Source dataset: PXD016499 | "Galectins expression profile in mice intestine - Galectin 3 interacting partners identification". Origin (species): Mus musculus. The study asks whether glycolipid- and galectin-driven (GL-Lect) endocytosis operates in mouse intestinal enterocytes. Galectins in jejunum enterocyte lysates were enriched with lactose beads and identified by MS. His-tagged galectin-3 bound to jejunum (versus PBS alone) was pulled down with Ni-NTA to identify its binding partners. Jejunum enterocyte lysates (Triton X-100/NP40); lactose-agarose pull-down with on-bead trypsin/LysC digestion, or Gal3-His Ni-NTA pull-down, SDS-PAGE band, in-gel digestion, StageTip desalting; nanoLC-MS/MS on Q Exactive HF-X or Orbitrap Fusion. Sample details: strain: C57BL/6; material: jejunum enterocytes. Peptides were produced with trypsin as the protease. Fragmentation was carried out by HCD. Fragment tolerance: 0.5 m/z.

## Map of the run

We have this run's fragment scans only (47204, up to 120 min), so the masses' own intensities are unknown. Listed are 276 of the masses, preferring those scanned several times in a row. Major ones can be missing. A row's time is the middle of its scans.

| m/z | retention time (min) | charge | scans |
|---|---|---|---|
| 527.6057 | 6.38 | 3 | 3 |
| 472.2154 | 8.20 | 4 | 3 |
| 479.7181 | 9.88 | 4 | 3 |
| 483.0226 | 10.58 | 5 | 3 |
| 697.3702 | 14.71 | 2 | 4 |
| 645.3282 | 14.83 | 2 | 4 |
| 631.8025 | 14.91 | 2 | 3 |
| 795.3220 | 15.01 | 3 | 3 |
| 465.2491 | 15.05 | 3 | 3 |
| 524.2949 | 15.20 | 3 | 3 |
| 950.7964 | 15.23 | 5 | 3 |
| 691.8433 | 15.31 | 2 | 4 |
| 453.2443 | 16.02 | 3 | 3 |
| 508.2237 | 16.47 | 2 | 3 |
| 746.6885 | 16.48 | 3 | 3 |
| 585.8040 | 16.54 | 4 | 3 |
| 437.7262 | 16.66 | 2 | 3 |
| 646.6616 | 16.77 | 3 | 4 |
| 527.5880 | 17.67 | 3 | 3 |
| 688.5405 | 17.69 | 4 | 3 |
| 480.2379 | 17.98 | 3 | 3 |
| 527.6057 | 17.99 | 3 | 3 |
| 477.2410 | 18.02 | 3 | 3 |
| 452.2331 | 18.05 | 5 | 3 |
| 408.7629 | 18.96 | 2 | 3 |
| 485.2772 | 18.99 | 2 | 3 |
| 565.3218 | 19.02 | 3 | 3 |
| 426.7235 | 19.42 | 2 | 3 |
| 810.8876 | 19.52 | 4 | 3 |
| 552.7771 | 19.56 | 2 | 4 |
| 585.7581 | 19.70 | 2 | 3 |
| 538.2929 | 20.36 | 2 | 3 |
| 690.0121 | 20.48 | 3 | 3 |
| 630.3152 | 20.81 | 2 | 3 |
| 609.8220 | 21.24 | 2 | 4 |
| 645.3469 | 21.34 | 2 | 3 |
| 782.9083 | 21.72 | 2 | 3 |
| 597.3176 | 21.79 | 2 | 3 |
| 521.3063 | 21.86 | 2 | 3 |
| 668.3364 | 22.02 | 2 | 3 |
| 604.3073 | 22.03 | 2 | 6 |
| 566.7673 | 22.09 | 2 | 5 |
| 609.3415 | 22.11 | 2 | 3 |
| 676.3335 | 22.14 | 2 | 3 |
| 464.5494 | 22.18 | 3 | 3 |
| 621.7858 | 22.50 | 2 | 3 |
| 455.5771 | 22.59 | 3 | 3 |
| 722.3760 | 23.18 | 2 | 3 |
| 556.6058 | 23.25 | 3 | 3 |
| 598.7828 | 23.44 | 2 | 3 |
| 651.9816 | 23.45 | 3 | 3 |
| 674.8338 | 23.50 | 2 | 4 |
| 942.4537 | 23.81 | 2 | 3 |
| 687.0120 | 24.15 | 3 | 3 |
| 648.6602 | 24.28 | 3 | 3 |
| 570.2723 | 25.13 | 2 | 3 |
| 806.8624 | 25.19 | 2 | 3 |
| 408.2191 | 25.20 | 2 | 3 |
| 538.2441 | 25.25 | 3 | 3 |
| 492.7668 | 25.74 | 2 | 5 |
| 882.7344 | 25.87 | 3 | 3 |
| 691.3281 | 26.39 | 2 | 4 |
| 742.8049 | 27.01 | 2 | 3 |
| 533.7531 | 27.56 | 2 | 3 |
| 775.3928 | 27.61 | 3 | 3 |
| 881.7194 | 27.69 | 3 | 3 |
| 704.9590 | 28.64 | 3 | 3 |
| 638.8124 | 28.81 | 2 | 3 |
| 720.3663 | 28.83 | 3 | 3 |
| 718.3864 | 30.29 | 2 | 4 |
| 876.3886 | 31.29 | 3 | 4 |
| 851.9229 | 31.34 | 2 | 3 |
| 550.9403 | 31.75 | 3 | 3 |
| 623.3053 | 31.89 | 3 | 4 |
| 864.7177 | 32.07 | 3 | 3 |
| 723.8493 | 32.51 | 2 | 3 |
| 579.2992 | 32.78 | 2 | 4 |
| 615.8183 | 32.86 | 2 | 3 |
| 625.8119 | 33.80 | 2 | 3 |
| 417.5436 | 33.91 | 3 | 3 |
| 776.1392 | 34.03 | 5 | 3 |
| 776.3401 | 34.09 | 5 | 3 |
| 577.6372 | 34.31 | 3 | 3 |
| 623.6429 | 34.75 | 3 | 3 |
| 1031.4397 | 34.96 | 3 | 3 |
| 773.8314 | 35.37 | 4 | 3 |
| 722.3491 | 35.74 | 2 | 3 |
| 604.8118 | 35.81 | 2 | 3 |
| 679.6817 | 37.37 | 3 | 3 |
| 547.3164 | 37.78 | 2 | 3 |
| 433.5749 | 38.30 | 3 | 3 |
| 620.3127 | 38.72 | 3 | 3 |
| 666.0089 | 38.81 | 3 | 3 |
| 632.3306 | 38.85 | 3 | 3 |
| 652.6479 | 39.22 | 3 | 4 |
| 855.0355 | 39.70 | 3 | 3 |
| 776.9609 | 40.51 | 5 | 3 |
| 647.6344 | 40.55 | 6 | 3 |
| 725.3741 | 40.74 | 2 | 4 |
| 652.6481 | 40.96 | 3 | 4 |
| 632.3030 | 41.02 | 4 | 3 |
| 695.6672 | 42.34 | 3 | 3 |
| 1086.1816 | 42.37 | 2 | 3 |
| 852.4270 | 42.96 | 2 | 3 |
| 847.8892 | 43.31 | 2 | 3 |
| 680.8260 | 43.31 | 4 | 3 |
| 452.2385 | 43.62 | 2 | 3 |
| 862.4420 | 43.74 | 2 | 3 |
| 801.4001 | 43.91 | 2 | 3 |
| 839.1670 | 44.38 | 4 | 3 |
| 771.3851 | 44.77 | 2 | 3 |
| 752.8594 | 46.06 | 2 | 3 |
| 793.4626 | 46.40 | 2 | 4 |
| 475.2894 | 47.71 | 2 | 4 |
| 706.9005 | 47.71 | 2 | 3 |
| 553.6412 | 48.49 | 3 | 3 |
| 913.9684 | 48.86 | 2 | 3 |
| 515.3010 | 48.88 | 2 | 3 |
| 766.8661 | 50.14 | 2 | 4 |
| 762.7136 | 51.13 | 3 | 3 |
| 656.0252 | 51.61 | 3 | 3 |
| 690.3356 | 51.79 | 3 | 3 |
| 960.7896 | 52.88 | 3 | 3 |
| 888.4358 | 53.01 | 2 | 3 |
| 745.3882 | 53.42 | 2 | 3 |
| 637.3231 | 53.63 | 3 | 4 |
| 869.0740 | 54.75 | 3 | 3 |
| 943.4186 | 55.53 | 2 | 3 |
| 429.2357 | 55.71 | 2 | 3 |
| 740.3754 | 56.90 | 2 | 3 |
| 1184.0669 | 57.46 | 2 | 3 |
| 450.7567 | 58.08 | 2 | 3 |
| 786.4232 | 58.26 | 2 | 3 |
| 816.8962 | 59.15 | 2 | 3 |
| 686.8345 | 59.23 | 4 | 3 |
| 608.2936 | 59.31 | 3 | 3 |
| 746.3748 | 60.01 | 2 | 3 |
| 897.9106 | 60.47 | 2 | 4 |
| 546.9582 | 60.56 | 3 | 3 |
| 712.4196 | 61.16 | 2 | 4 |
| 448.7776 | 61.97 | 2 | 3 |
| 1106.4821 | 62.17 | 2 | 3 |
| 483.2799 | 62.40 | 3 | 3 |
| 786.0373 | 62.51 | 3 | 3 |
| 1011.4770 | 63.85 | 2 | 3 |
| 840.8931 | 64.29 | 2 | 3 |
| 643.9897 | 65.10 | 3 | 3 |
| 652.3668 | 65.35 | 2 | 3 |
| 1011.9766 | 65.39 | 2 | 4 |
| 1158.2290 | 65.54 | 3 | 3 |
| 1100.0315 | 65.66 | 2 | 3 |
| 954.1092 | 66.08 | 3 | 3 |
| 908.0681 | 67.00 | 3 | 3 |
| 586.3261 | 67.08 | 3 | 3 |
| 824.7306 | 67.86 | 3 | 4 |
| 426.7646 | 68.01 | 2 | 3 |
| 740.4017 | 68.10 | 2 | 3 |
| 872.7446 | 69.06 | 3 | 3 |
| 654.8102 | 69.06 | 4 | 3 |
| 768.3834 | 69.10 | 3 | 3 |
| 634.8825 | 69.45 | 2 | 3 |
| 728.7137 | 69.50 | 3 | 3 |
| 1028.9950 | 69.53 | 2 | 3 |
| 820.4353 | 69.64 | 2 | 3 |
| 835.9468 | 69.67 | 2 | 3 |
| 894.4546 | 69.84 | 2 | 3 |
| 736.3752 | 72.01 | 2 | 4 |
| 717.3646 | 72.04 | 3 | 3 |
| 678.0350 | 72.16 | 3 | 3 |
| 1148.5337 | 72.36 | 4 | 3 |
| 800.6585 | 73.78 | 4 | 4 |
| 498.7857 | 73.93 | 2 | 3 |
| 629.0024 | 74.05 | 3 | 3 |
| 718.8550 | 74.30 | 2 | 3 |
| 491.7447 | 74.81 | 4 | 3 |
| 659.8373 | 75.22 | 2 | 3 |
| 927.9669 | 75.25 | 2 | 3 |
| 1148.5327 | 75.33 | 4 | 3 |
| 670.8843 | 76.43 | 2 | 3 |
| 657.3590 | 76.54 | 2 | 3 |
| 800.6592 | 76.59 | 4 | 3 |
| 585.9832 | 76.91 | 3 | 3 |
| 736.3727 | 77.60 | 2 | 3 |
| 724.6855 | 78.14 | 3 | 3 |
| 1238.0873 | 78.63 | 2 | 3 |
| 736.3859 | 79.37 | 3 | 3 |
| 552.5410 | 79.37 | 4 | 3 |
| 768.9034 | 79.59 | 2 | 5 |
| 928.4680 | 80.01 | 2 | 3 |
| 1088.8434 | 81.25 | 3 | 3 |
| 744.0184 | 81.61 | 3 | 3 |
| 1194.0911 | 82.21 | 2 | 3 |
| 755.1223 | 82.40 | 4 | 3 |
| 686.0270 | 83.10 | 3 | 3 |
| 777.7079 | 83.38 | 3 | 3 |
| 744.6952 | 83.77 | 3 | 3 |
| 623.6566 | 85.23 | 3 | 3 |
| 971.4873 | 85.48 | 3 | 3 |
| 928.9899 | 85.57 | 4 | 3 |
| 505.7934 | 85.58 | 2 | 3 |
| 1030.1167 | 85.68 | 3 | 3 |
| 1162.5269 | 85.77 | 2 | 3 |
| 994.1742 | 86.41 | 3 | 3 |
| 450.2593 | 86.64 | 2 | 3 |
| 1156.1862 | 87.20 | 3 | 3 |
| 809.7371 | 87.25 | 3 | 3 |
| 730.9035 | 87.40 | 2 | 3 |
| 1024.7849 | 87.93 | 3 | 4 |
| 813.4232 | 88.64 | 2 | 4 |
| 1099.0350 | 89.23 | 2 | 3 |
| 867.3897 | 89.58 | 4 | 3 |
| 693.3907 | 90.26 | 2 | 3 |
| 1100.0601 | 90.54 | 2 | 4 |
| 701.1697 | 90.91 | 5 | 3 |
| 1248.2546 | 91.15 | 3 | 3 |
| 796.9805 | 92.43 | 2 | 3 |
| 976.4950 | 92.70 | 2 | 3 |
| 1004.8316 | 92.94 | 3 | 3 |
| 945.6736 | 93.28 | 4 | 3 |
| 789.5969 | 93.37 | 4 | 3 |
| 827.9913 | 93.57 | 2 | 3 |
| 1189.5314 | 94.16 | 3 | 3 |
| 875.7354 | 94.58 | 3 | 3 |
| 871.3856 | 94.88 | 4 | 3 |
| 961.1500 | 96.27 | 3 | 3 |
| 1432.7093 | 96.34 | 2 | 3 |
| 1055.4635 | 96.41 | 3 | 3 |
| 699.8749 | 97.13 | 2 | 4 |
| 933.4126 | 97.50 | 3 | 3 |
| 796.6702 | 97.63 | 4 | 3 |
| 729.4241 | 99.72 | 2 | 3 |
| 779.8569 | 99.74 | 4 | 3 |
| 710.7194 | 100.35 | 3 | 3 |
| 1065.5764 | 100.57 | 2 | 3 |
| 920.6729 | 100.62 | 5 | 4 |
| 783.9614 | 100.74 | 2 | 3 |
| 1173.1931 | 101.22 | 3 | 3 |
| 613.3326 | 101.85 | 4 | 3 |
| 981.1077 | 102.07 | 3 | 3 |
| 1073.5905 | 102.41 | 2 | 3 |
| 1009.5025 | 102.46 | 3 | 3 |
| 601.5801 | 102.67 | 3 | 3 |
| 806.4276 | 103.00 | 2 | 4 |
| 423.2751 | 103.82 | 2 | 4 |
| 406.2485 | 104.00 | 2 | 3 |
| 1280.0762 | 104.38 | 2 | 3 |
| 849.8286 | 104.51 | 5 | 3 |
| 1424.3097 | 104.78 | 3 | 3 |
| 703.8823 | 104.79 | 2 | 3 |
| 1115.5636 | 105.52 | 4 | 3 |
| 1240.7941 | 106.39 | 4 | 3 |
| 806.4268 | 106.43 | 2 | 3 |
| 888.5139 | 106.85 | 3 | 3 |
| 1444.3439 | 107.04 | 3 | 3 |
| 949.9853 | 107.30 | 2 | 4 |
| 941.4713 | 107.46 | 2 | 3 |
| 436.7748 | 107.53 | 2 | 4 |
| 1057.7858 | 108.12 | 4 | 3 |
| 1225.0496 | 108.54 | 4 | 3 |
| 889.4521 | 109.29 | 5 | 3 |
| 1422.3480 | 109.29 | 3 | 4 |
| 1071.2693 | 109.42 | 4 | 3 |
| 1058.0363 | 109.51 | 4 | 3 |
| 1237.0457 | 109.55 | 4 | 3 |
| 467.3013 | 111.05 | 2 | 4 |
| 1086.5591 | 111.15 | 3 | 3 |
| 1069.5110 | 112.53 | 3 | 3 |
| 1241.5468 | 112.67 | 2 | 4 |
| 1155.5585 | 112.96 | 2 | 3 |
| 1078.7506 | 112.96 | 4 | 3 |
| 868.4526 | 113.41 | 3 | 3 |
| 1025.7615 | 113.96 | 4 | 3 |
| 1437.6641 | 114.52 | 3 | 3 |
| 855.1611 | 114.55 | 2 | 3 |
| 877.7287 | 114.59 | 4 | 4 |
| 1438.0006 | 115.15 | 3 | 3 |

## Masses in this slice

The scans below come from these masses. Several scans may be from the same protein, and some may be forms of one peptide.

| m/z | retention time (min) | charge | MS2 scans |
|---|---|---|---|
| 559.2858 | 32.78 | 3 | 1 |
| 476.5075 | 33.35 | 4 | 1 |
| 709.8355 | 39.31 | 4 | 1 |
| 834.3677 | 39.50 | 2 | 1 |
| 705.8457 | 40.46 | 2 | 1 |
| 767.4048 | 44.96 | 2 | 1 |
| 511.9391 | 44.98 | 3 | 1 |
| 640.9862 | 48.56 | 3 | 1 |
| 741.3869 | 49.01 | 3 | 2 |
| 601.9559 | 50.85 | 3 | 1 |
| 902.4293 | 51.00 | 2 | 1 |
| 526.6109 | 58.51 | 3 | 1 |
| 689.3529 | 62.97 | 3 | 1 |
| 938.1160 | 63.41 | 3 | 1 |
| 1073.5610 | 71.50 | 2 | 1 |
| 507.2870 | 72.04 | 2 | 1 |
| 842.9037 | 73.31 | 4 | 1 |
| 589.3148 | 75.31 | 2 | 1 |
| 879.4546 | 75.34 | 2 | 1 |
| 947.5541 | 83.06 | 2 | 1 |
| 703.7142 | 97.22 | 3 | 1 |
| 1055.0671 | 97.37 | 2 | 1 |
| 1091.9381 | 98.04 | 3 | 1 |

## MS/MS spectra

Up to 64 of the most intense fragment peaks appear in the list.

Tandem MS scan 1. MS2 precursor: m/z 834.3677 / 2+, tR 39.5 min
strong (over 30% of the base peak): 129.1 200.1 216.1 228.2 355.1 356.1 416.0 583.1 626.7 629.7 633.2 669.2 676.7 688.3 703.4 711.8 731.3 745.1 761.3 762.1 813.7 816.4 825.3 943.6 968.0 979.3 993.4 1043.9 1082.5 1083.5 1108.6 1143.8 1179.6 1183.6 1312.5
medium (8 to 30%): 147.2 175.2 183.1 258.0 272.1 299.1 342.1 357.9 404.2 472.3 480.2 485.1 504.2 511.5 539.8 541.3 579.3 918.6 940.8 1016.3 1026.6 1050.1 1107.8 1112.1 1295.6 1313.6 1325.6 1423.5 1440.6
What each peak is:
175.2,y1 +R
633.2,y5
761.3,y6 +Q
979.3,y8 +MS
1082.5,y9 +C
1183.6,y10 +T
1312.5,y11 +E
1440.6,y12 +Q
228.2,b2 +NI
485.1,b4 +QE
272.1,y2-17
1295.6,y11-17
1423.5,y12-17
200.1,a2
825.3,precursor-18(2+)
1083.5,y9 iso1
1313.6,y11 iso1
Leading candidate: NIQETCMSQTGWNR
Assignment confidence: 90%
Protein: Glucose-6-phosphate 1-dehydrogenase X (G6pdx, Q00612)

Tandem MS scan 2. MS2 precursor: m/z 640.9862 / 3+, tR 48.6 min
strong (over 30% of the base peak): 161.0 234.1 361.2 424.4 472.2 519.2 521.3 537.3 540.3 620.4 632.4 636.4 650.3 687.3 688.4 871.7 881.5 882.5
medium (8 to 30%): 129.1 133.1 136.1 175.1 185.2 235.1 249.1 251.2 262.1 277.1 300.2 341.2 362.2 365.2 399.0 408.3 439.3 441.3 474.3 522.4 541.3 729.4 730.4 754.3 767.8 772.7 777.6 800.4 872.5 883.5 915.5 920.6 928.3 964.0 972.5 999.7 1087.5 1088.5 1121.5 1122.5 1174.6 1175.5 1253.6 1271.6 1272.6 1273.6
What each peak is:
175.1,y1 +R
439.3,y3 +YT
540.3,y4 +T
687.3,y5 +F
800.4,y6 +I
915.5,y7 +D
972.5,y8 +G
1087.5,y9 +D
1174.6,y10 +S
1271.6,y11 +P
636.4,y11(2+)
251.2,b2 +IH
537.3,b5 +GQT
650.3,b6 +I
1121.5,b11
1253.6,y11-18
519.2,b5-18
632.4,b6-18
729.4,b7-18
408.3,a4
136.1,immonium Y
541.3,y4 iso1
688.4,y5 iso1
1088.5,y9 iso1
1122.5,b11 iso1
1175.5,y10 iso1
1272.6,y11 iso1
Leading candidate: IHGQTIPSDGDIFTYTR
Assignment confidence: 99%
Protein: Aldehyde dehydrogenase 1A1 (Aldh1a1, P24549)

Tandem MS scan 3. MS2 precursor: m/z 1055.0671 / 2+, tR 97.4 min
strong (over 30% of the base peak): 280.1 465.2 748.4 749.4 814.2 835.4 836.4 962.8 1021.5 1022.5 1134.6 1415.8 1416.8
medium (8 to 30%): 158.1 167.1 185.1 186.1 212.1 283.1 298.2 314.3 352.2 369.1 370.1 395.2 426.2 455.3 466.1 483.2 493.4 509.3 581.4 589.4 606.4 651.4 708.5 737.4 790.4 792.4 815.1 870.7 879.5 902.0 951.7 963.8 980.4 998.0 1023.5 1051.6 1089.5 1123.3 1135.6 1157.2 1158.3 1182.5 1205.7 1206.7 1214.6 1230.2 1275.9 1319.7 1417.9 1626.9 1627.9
What each peak is:
369.1,y3 +PPR
426.2,y4 +G
651.4,y6 +PQ
748.4,y7 +P
835.4,y8 +S
1021.5,y9 +W
1134.6,y10 +L
1205.7,y11 +A
1415.8,y13 +PL
708.5,y13(2+)
1626.9,y15 +PN
814.2,y15(2+)
870.7,y16(2+) +L
962.8,y18(2+) +PS
998.0,y19(2+) +A
186.1,b2 +NA
283.1,b3 +P
483.2,b5 +SL
465.2,b5-18
455.3,a5
158.1,a2 or y1-17
352.2,b4-18 or y3-17
749.4,y7 iso1
836.4,y8 iso1
1022.5,y9 iso1
1135.6,y10 iso1
1416.8,y13 iso1
1627.9,y15 iso1
Leading candidate: NAPSLPNPLALWSPPQGPPR
Assignment confidence: 99%
Protein: Beta-1,4 N-acetylgalactosaminyltransferase 1 (B4galnt1, Q09200)

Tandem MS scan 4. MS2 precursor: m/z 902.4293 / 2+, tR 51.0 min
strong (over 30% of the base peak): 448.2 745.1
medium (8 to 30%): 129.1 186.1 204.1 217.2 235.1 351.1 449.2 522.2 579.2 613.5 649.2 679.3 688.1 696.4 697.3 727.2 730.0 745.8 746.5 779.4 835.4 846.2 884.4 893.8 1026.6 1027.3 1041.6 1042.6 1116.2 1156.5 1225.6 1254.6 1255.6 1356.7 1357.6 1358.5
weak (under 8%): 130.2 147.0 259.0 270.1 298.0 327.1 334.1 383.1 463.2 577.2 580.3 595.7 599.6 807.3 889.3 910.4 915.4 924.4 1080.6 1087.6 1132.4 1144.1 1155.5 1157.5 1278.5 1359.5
What each peak is:
147.0,y1 +K
204.1,y2 +G
351.1,y3 +F
448.2,y4 +P
579.2,y5 +M
889.3,y7 +YF
1155.5,y9 +EH
1254.6,y10 +V
696.4,y11(2+) +H
745.1,y12(2+) +P
846.2,y14(2+) +SD
649.2,b6
915.4,b8 +EH
1225.6,b10 +YF
1356.7,b11 +M
129.1,y1-18
186.1,y2-18
334.1,y3-17
298.0,b3-18
522.2,a5
449.2,y4 iso1
580.3,y5 iso1
1255.6,y10 iso1
1357.6,b11 iso1
Leading candidate: ISDPHVEHYFMPFGK
Assignment confidence: 99%
Protein: Beta-1,4 N-acetylgalactosaminyltransferase 1 (B4galnt1, Q09200)

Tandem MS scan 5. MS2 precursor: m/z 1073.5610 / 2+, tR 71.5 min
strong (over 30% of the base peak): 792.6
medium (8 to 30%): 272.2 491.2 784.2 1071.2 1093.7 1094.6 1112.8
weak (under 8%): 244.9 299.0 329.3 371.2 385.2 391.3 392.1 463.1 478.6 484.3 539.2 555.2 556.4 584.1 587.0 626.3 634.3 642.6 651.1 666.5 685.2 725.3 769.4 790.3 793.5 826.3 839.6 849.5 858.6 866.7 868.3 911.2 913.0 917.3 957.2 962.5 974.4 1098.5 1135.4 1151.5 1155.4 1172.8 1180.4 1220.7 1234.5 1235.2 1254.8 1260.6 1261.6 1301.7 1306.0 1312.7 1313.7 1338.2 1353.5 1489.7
What each peak is:
385.2,y3 +LPR
484.3,y4 +V
626.3,b7
1353.5,b15
685.2,a8
272.2,y2 or b3
Leading candidate: AEAPGTVSSAAEGPKDPPVLPR
Assignment confidence: 90%
Protein: NudC domain-containing protein 3 (Nudcd3, Q8R1N4)

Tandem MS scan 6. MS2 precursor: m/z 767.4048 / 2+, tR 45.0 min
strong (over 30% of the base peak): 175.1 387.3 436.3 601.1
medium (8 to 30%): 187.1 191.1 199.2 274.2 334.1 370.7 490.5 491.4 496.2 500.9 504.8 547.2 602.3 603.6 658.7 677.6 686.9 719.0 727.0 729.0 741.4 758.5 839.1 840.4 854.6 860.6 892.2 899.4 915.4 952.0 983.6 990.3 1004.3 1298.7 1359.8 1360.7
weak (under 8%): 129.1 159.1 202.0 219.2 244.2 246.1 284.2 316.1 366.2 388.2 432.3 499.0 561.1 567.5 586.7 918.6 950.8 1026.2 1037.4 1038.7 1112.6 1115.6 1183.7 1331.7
What each peak is:
175.1,y1 +R
246.1,y2 +A
432.3,y4 +SV
436.3,y8(2+)
500.9,y9(2+) +E
601.1,y11(2+) +AE
658.7,y12(2+) +D
219.2,b2 +AF
334.1,b3 +D
1359.8,b13
741.4,y7-17
854.6,y8-17
983.6,y9-17
1112.6,y10-17
1183.7,y11-17
1298.7,y12-17
202.0,b2-17
316.1,b3-18
387.3,b4-18
915.4,b8-17
191.1,a2
1331.7,a13
388.2,b4-18 iso1
1360.7,b13 iso1
Leading candidate: AFDAEELRAVSVAR
Assignment confidence: 99%
Protein: Beta-1,4 N-acetylgalactosaminyltransferase 1 (B4galnt1, Q09200)

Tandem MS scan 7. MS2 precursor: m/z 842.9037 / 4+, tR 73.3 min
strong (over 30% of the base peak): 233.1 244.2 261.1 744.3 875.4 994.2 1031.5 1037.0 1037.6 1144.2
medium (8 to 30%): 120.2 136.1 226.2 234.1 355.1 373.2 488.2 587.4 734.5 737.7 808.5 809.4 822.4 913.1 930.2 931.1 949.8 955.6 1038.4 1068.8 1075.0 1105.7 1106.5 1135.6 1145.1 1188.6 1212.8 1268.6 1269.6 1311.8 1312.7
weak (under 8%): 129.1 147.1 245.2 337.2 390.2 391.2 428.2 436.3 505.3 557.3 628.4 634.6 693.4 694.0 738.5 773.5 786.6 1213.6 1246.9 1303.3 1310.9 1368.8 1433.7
What each peak is:
147.1,y1 +K
244.2,y2 +P
488.2,y4 +PF
587.4,y5 +V
734.5,y6 +F
436.3,y7(2+) +H
1105.7,y9 +AY
1268.6,y10 +Y
773.5,y12(2+) +NY
930.2,y15(2+) +PSE
1031.5,y17(2+) +TT
1144.2,y19(2+) +PE
1212.8,y20(2+) +H
875.4,y22(3+) +AQ
1368.8,y23(2+) +I
994.2,y25(3+) +DQ
1037.0,y26(3+) +E
261.1,b2 +FL
390.2,b3 +E
505.3,b4 +D
129.1,y1-18
226.2,y2-18
1303.3,y22-18(2+)
233.1,a2
373.2,y3-18 or b3-17
1075.0,b27(3+) or y27(3+)
136.1,immonium Y
1106.5,y9 iso1
1269.6,y10 iso1
Leading candidate: FLEDQIAQHPETTPSENYYAYHFVPFPK
Assignment confidence: 99%
Protein: Manganese-dependent ADP-ribose/CDP-alcohol diphosphatase (Adprm, Q99KS6)

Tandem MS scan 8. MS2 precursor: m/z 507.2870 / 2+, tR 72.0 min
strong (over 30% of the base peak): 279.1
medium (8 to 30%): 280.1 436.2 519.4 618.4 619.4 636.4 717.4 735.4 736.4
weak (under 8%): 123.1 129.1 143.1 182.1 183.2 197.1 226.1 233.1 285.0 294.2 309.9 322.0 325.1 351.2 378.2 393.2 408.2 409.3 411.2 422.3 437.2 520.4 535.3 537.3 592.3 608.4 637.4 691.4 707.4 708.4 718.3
What each peak is: no ion series assigned
Leading candidate: no confident match

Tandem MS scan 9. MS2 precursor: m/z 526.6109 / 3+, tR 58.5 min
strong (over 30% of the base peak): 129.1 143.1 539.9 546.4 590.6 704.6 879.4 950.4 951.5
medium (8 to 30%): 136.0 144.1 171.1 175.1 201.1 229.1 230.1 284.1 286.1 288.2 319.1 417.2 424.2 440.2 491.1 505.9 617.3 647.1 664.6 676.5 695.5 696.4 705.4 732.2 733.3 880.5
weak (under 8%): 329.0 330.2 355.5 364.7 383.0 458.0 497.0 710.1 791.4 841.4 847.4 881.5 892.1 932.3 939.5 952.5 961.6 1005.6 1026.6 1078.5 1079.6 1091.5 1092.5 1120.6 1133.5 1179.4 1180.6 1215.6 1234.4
What each peak is:
175.1,y1 +R
288.2,y2 +L
417.2,y3 +E
546.4,y4 +E
617.3,y5 +A
732.2,y6 +D
879.4,y7 +F
440.2,y7(2+)
950.4,y8 +A
1078.5,y9 +K
539.9,y9(2+)
1179.4,y10 +T
590.6,y10(2+)
647.1,y11(2+) +L
704.6,y12(2+) +D
171.1,b2 +AV
286.1,b3 +D
932.3,y8-18
695.5,y12-18(2+)
143.1,a2
733.3,y6 iso1
880.5,y7 iso1
951.5,y8 iso1
Leading candidate: AVDLTKAFDAEELR
Assignment confidence: 99%
Protein: Beta-1,4 N-acetylgalactosaminyltransferase 1 (B4galnt1, Q09200)

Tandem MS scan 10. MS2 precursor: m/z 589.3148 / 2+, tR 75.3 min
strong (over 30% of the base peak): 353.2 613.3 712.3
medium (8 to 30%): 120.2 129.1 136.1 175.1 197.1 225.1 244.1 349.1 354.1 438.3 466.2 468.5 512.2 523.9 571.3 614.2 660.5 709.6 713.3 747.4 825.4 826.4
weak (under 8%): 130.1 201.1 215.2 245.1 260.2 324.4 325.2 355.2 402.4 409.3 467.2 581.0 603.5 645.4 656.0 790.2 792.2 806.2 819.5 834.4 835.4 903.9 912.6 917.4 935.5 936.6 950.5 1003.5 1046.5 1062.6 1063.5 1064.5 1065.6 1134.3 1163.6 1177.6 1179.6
What each peak is:
175.1,y1 +R
349.1,y3 +SS
512.2,y4 +Y
613.3,y5 +T
712.3,y6 +V
825.4,y7 +L
225.1,b2 +[Gln->pyro-Glu]-QL
353.2,b3 +Q
466.2,b4 +L
1003.5,b9
244.1,y2-18
935.5,y8-18
936.6,y8-17
468.5,y8-18(2+)
197.1,a2
325.2,a3
438.3,a4
136.1,immonium Y
354.1,b3 iso1
467.2,b4 iso1
614.2,y5 iso1
713.3,y6 iso1
826.4,y7 iso1
Leading candidate: [Gln->pyro-Glu]-QLQLVTYSSR
Assignment confidence: 99%
Protein: Beta-1,4 N-acetylgalactosaminyltransferase 1 (B4galnt1, Q09200)

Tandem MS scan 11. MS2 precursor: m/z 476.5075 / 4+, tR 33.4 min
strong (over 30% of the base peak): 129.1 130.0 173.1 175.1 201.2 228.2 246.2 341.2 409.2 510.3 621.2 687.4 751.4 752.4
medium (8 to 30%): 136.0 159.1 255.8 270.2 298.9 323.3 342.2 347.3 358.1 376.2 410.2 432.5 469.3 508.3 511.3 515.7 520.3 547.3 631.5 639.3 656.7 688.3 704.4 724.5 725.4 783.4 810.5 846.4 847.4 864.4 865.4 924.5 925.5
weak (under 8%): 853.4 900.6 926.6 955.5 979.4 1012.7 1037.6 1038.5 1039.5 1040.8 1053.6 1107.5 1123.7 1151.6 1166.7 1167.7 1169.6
What each peak is:
175.1,y1 +R
246.2,y2 +A
409.2,y3 +Y
510.3,y4 +T
255.8,y4(2+)
639.3,y5 +E
864.4,y8 +PGA
432.5,y8(2+)
979.4,y9 +D
1107.5,y10 +K
228.2,b2 +VK
341.2,b3 +L
725.4,b6 +PWT
924.5,b8 +AK
520.3,b9(2+) +D
846.4,y8-18
631.5,y12-18(2+)
724.5,y13-18(2+)
323.3,b3-18
136.0,immonium Y
159.1,immonium W
410.2,y3 iso1
511.3,y4 iso1
847.4,y8-18 iso1
865.4,y8 iso1
925.5,b8 iso1
Leading candidate: VKLPWTAKDPGAETYAR
Assignment confidence: 99%
Protein: Beta-1,4 N-acetylgalactosaminyltransferase 1 (B4galnt1, Q09200)

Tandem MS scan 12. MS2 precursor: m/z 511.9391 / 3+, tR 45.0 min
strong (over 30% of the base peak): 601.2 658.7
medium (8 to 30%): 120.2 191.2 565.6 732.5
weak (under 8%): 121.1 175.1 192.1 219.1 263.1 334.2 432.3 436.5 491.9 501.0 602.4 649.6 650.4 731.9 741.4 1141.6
Same neutral mass as scan 6, at another charge and at about the same time. Shared peaks include that scan's b2, b3, y1, y4, y8(2+), y9(2+), y11(2+) and y12(2+).
What each peak is:
175.1,y1 +R
432.3,y4 +SVA
602.4,y6 +AV
436.5,y8(2+) +LR
501.0,y9(2+) +E
565.6,y10(2+) +E
601.2,y11(2+) +A
658.7,y12(2+) +D
731.9,y13(2+) +F
219.1,b2 +AF
334.2,b3 +D
191.2,a2
120.2,immonium F
Leading candidate: AFDAEELRAVSVAR
Assignment confidence: 99%
Protein: Beta-1,4 N-acetylgalactosaminyltransferase 1 (B4galnt1, Q09200)

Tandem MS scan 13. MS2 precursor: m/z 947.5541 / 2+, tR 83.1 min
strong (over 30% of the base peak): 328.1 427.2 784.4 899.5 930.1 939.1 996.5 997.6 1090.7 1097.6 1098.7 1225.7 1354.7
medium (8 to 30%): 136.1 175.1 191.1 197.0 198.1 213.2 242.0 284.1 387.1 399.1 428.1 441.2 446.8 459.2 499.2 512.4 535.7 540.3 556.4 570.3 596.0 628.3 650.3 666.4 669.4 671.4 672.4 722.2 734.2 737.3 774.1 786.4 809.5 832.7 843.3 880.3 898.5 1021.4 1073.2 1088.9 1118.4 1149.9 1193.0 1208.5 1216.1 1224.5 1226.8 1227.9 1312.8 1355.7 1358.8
What each peak is:
175.1,y1 +R
459.2,y5
671.4,y7 +LV
786.4,y8 +D
899.5,y9 +L
996.5,y10 +P
1097.6,y11 +T
1225.7,y12 +K
1354.7,y13 +E
784.4,y15(2+) +VL
213.2,b2 +LV
328.1,b3 +D
427.2,b4 +V
540.3,b5 +L
669.4,b6 +E
898.5,b8 +KT
441.2,y5-18
399.1,a4
512.4,a5
428.1,b4 iso1
997.6,y10 iso1
1226.8,y12 iso1
1355.7,y13 iso1
Leading candidate: LVDVLEKTPLDLVGGAVR
Assignment confidence: 99%
Protein: Beta-1,4 N-acetylgalactosaminyltransferase 1 (B4galnt1, Q09200)

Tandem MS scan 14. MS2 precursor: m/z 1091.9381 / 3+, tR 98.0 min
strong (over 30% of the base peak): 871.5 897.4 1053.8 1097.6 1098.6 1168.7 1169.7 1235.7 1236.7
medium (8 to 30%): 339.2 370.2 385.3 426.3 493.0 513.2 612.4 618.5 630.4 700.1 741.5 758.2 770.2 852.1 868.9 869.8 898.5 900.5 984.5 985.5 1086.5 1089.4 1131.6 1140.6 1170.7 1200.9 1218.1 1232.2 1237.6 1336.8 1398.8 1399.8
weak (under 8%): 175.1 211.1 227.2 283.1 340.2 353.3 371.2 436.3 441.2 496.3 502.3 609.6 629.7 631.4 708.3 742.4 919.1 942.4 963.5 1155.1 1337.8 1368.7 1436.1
What each peak is:
175.1,y1 +R
385.3,y3 +PL
513.2,y4 +Q
612.4,y5 +V
741.5,y6 +E
897.4,y8 +GV
1235.7,y11 +PLQ
618.5,y11(2+)
1398.8,y12 +Y
700.1,y12(2+)
868.9,y15(2+) +PLQ
1053.8,y19(2+)
1089.4,y20(2+) +A
630.4,b6
871.5,b8 +QL
436.3,b8(2+)
984.5,b9 +L
493.0,b9(2+)
1097.6,b10 +I
1168.7,b11 +A
1336.8,b13 +PA
1218.1,b23(2+)
496.3,y4-17
227.2,b2-17
426.3,b4-18
742.4,y6 iso1
898.5,y8 iso1
985.5,b9 iso1
1098.6,b10 iso1
1169.7,b11 iso1
1236.7,y11 iso1
1337.8,b13 iso1
1399.8,y12 iso1
Leading candidate: SRSLADQLLIAPANSPLQYPLQGVEVQPLR
Assignment confidence: 99%
Protein: Beta-1,4 N-acetylgalactosaminyltransferase 1 (B4galnt1, Q09200)

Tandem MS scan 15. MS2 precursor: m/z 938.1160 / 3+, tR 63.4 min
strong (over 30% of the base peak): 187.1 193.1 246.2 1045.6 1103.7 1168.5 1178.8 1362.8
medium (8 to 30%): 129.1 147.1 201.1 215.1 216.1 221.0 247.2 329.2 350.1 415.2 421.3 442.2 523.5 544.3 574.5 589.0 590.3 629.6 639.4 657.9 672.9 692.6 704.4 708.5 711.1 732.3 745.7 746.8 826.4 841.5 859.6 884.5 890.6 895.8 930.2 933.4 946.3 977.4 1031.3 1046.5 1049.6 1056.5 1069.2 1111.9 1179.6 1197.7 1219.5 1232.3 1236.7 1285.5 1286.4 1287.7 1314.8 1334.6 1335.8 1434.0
What each peak is:
246.2,y2 +AR
732.3,y7
1045.6,y10 +PSE
629.6,y12(2+) +PD
1314.8,y13 +G
657.9,y13(2+)
708.5,y14(2+) +T
895.8,y18(2+)
946.3,y19(2+) +T
1103.7,y22(2+) +DSL
1232.3,y25(2+) +ASV
221.0,b2 +GY
350.1,b3 +E
421.3,b4 +A
884.5,b18(2+)
933.4,b19(2+) +P
193.1,a2
523.5,y10(2+) or y16-18(3+)
1046.5,y10 iso1
Leading candidate: GYEASVDSLTFGAVTGPDPSEEAGTKAR
Assignment confidence: 90%
Protein: Protein-glutamine gamma-glutamyltransferase 2 (Tgm2, P21981)

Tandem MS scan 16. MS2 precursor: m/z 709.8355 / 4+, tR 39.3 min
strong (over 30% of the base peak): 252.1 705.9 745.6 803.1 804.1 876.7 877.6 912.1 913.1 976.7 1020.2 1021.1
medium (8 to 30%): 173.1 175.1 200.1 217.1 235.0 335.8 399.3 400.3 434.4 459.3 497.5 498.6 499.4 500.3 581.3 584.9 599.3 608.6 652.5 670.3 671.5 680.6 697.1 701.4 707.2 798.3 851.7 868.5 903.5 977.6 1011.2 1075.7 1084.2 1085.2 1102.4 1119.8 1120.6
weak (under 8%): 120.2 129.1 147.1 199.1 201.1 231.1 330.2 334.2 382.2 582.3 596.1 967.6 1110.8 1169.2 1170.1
What each peak is:
175.1,y1 +R
459.3,y4 +GVQ
596.1,y5 +H
745.6,y12(2+)
497.5,y12(3+)
803.1,y13(2+) +D
876.7,y14(2+) +F
584.9,y14(3+)
912.1,y15(2+) +A
608.6,y15(3+)
976.7,y16(2+) +E
1020.2,y17(2+) +S
680.6,y17(3+)
1084.2,y18(2+) +Q
1119.8,y19(2+) +A
1169.2,y20(2+) +V
252.1,b2 +NH
399.3,b3 +F
200.1,b3(2+)
500.3,b4 +T
599.3,b5 +V
670.3,b6 +A
335.8,b6(2+)
798.3,b7 +Q
1011.2,y17-18(2+)
235.0,b2-17
382.2,b3-17
581.3,b5-18
652.5,y10(2+) or b6-18
120.2,immonium F
671.5,b6 iso1
Leading candidate: NHFTVAQSEAFDSVYREQMHGVQR
Assignment confidence: 99%
Protein: Sulfotransferase 2B1 (Sult2b1, O35400)

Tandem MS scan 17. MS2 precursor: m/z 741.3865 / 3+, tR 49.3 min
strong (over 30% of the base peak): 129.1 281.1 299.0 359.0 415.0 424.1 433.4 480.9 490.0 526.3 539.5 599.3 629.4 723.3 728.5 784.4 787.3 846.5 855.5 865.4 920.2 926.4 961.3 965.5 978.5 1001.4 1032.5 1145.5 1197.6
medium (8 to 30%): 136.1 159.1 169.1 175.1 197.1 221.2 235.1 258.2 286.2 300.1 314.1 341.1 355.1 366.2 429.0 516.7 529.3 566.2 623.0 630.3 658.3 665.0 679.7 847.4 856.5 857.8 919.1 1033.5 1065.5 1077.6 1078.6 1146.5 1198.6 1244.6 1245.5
What each peak is:
175.1,y1 +R
529.3,y4 +KPE
366.2,y6(2+) +SD
846.5,y7 +D
961.3,y8 +D
1032.5,y9 +A
516.7,y9(2+)
1145.5,y10 +I
1244.6,y11 +V
865.4,b7
433.4,b7(2+)
978.5,b8 +I
490.0,b8(2+)
1077.6,b9 +V
539.5,b9(2+)
129.1,a1
286.2,b2-18 or y2-18
623.0,y11(2+) or b11-17(2+)
136.1,immonium Y
1146.5,y10 iso1
1245.5,y11 iso1
Leading candidate: RFYPTVTIVIADDSDKPER
Assignment confidence: 99%
Protein: Beta-1,4 N-acetylgalactosaminyltransferase 1 (B4galnt1, Q09200)

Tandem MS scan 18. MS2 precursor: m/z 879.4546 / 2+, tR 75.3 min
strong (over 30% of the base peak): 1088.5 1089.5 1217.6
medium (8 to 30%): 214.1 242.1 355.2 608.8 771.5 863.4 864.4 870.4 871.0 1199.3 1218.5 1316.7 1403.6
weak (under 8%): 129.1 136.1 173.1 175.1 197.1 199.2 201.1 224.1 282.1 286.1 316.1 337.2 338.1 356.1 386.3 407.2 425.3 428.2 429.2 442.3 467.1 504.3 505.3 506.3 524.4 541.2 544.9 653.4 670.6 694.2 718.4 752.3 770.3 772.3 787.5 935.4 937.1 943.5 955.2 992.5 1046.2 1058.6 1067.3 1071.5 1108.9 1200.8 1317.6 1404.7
What each peak is:
175.1,y1 +R
863.4,y8
1088.5,y11 +PGA
544.9,y11(2+)
1217.6,y12 +E
1316.7,y13 +V
1403.6,y14 +S
242.1,b2 +QL
355.2,b3 +L
442.3,b4 +S
541.2,b5 +V
992.5,b10
407.2,y3-18
1071.5,y11-17
224.1,b2-18
337.2,b3-18
524.4,b5-17
653.4,b6-17
214.1,a2
870.4,precursor-18(2+)
864.4,y8 iso1
1089.5,y11 iso1
1218.5,y12 iso1
1317.6,y13 iso1
1404.7,y14 iso1
Leading candidate: QLLSVEPGAPGLGNCFR
Assignment confidence: 90%
Protein: Beta-1,4 N-acetylgalactosaminyltransferase 1 (B4galnt1, Q09200)

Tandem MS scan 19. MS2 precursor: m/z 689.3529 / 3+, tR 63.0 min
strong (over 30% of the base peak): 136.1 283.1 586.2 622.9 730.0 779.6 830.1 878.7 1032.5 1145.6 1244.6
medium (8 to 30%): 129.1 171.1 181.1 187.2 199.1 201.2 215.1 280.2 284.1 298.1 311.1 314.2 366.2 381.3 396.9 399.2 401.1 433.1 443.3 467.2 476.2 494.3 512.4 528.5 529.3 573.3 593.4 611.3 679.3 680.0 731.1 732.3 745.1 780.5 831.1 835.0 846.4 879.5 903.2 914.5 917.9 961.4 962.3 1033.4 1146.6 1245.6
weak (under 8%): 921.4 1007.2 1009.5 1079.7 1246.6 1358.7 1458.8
Compared with scan 17, the neutral mass is about 156.10 Da lighter. Recurring here: scan 17's y4, y6(2+), y7, y8, y9, y10 and y11. Shifted by that mass: scan 17's b9 to 921.4 (b8 here).
What each peak is:
401.1,y3 +PER
201.2,y3(2+)
529.3,y4 +K
366.2,y6(2+) +SD
846.4,y7 +D
961.4,y8 +D
1032.5,y9 +A
1145.6,y10 +I
573.3,y10(2+)
1244.6,y11 +V
622.9,y11(2+)
679.3,y12(2+) +I
1458.8,y13 +T
730.0,y13(2+)
779.6,y14(2+) +V
830.1,y15(2+) +T
878.7,y16(2+) +P
586.2,y16(3+)
311.1,b2 +FY
921.4,b8
611.3,b11(2+) +IAD
283.1,a2
136.1,immonium Y
962.3,y8 iso1
1033.4,y9 iso1
1146.6,y10 iso1
1245.6,y11 iso1
Leading candidate: FYPTVTIVIADDSDKPER
Assignment confidence: 99%
Protein: Beta-1,4 N-acetylgalactosaminyltransferase 1 (B4galnt1, Q09200)

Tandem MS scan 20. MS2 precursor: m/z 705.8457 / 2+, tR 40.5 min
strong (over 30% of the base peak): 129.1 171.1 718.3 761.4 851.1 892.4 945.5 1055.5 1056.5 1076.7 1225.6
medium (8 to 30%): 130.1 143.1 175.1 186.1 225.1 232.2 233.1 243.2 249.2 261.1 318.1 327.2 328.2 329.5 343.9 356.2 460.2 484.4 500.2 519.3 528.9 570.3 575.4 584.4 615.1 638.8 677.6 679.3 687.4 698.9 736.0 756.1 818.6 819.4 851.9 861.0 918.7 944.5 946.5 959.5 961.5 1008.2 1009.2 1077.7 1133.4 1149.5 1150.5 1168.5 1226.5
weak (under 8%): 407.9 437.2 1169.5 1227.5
What each peak is:
175.1,y1 +R
232.2,y2 +G
460.2,y4 +VE
575.4,y5 +D
761.4,y6 +W
892.4,y7 +M
1055.5,y8 +Y
1168.5,y9 +I
1225.6,y10 +G
677.6,y11(2+) +K
186.1,b2 +GK
243.2,b3 +G
356.2,b4 +I
519.3,b5 +Y
225.1,b3-18
819.4,b7-17
328.2,a4
1056.5,y8 iso1
1169.5,y9 iso1
1226.5,y10 iso1
Leading candidate: GKGIYMWDVEGR
Assignment confidence: 99%
Protein: Ornithine aminotransferase, mitochondrial (Oat, P29758)

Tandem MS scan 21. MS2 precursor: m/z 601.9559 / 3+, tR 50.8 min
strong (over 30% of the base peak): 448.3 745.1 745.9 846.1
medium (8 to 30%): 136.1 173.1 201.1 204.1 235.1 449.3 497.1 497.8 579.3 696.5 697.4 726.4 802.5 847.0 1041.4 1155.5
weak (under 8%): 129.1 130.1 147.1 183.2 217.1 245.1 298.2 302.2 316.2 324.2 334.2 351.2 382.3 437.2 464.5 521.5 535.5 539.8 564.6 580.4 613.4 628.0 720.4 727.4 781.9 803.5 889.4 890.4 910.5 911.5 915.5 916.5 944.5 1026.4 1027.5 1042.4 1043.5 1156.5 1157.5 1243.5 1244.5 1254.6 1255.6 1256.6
Same neutral mass as scan 4, at another charge and at about the same time. Recurring here: scan 4's y4, y5, y7, y9, y10, y11(2+), y12(2+) and y14(2+).
What each peak is:
147.1,y1 +K
204.1,y2 +G
351.2,y3 +F
448.3,y4 +P
579.3,y5 +M
726.4,y6 +F
889.4,y7 +Y
1026.4,y8 +H
1155.5,y9 +E
1254.6,y10 +V
628.0,y10(2+)
696.5,y11(2+) +H
745.1,y12(2+) +P
497.1,y12(3+)
802.5,y13(2+) +D
846.1,y14(2+) +S
201.1,b2 +IS
316.2,b3 +D
915.5,b8
539.8,b9(2+) +Y
613.4,b10(2+) +F
129.1,y1-18
334.2,y3-17
183.2,b2-18
298.2,b3-18
173.1,a2
136.1,immonium Y
449.3,y4 iso1
580.4,y5 iso1
890.4,y7 iso1
916.5,b8 iso1
1027.5,y8 iso1
1156.5,y9 iso1
1255.6,y10 iso1
Leading candidate: ISDPHVEHYFMPFGK
Assignment confidence: 99%
Protein: Beta-1,4 N-acetylgalactosaminyltransferase 1 (B4galnt1, Q09200)

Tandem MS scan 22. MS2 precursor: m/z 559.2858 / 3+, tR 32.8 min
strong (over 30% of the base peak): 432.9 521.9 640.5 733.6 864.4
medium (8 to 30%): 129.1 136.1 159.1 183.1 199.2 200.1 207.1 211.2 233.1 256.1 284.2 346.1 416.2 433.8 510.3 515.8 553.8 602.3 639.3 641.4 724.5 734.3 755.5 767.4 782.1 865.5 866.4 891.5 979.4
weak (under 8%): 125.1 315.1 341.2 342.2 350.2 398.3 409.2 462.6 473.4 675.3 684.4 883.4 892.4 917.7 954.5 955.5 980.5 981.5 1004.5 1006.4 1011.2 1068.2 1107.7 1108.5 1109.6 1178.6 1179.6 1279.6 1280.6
Against scan 11, this peptide measures about 227.17 Da lighter. Recurring here: scan 11's y3, y4, y5, y8, y8(2+), y9 and y10.
What each peak is:
409.2,y3 +YAR
510.3,y4 +T
639.3,y5 +E
767.4,y7 +GA
864.4,y8 +P
432.9,y8(2+)
979.4,y9 +D
1107.7,y10 +K
1178.6,y11 +A
1279.6,y12 +T
640.5,y12(2+)
733.6,y13(2+) +W
782.1,y14(2+) +P
521.9,y14(3+)
211.2,b2 +LP
199.2,b3(2+) +W
724.5,y13-18(2+)
891.5,b8-18
183.1,a2
136.1,immonium Y
159.1,immonium W
865.5,y8 iso1
980.5,y9 iso1
1108.5,y10 iso1
1179.6,y11 iso1
1280.6,y12 iso1
Leading candidate: LPWTAKDPGAETYAR
Assignment confidence: 99%
Protein: Beta-1,4 N-acetylgalactosaminyltransferase 1 (B4galnt1, Q09200)

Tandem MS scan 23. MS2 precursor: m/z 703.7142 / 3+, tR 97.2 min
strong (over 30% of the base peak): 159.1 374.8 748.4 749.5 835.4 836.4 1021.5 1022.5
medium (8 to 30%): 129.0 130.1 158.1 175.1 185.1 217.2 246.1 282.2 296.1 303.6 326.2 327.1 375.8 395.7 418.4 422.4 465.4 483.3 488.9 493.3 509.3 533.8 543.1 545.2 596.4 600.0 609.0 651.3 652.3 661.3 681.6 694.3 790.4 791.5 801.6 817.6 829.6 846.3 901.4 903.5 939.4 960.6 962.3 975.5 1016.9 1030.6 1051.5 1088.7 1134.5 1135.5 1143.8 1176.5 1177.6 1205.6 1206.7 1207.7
The same neutral mass as scan 3, at another charge and at about the same time. Recurring here: scan 3's b5, y6, y7, y8, y9, y10 and y11.
What each peak is:
175.1,y1 +R
185.1,y3(2+) +PP
651.3,y6 +PQG
326.2,y6(2+)
748.4,y7 +P
374.8,y7(2+)
835.4,y8 +S
418.4,y8(2+)
1021.5,y9 +W
1134.5,y10 +L
1205.6,y11 +A
483.3,b5
694.3,b7 +PN
975.5,b10 +PLA
1088.7,b11 +L
681.6,b13(2+) +WS
158.1,a2 or y1-17
159.1,immonium W
749.5,y7 iso1
836.4,y8 iso1
1022.5,y9 iso1
1135.5,y10 iso1
1206.7,y11 iso1
Leading candidate: NAPSLPNPLALWSPPQGPPR
Assignment confidence: 99%
Protein: Beta-1,4 N-acetylgalactosaminyltransferase 1 (B4galnt1, Q09200)

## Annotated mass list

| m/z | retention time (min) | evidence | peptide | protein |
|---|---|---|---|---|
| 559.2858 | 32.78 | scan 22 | LPWTAKDPGAETYAR | B4galnt1 |
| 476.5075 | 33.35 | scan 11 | VKLPWTAKDPGAETYAR | B4galnt1 |
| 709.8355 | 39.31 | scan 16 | NHFTVAQSEAFDSVYREQMHGVQR | Sult2b1 |
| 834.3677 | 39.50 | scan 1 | NIQETCMSQTGWNR | G6pdx |
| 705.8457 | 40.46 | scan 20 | GKGIYMWDVEGR | Oat |
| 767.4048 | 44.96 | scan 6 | AFDAEELRAVSVAR | B4galnt1 |
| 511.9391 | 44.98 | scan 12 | AFDAEELRAVSVAR | B4galnt1 |
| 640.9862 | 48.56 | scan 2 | IHGQTIPSDGDIFTYTR | Aldh1a1 |
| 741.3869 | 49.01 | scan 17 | RFYPTVTIVIADDSDKPER | B4galnt1 |
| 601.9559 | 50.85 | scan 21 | ISDPHVEHYFMPFGK | B4galnt1 |
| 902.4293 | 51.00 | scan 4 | ISDPHVEHYFMPFGK | B4galnt1 |
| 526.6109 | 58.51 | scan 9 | AVDLTKAFDAEELR | B4galnt1 |
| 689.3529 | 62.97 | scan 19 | FYPTVTIVIADDSDKPER | B4galnt1 |
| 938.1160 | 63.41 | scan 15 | GYEASVDSLTFGAVTGPDPSEEAGTKAR | Tgm2 |
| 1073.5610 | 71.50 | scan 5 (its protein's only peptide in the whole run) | AEAPGTVSSAAEGPKDPPVLPR | Nudcd3 (rests on one peptide) |
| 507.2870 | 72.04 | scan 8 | unlabelled | - |
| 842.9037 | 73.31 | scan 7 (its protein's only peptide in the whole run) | FLEDQIAQHPETTPSENYYAYHFVPFPK | Adprm (rests on one peptide) |
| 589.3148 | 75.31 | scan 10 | [Gln->pyro-Glu]-QLQLVTYSSR | B4galnt1 |
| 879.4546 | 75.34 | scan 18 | QLLSVEPGAPGLGNCFR | B4galnt1 |
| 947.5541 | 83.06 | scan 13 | LVDVLEKTPLDLVGGAVR | B4galnt1 |
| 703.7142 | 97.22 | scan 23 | NAPSLPNPLALWSPPQGPPR | B4galnt1 |
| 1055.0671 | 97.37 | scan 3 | NAPSLPNPLALWSPPQGPPR | B4galnt1 |
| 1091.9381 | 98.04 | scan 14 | SRSLADQLLIAPANSPLQYPLQGVEVQPLR | B4galnt1 |

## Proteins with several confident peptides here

- Scans 3, 4, 6, 9, 10, 11, 12, 13, 14, 17, 18, 19, 21, 22 and 23: 12 peptides of Beta-1,4 N-acetylgalactosaminyltransferase 1 (B4galnt1, Q09200). These scans cover residues 29-48, 99-118, 129-158, 219-228, 301-334, 370-387, 398-414 and 487-503 of its 533 residues.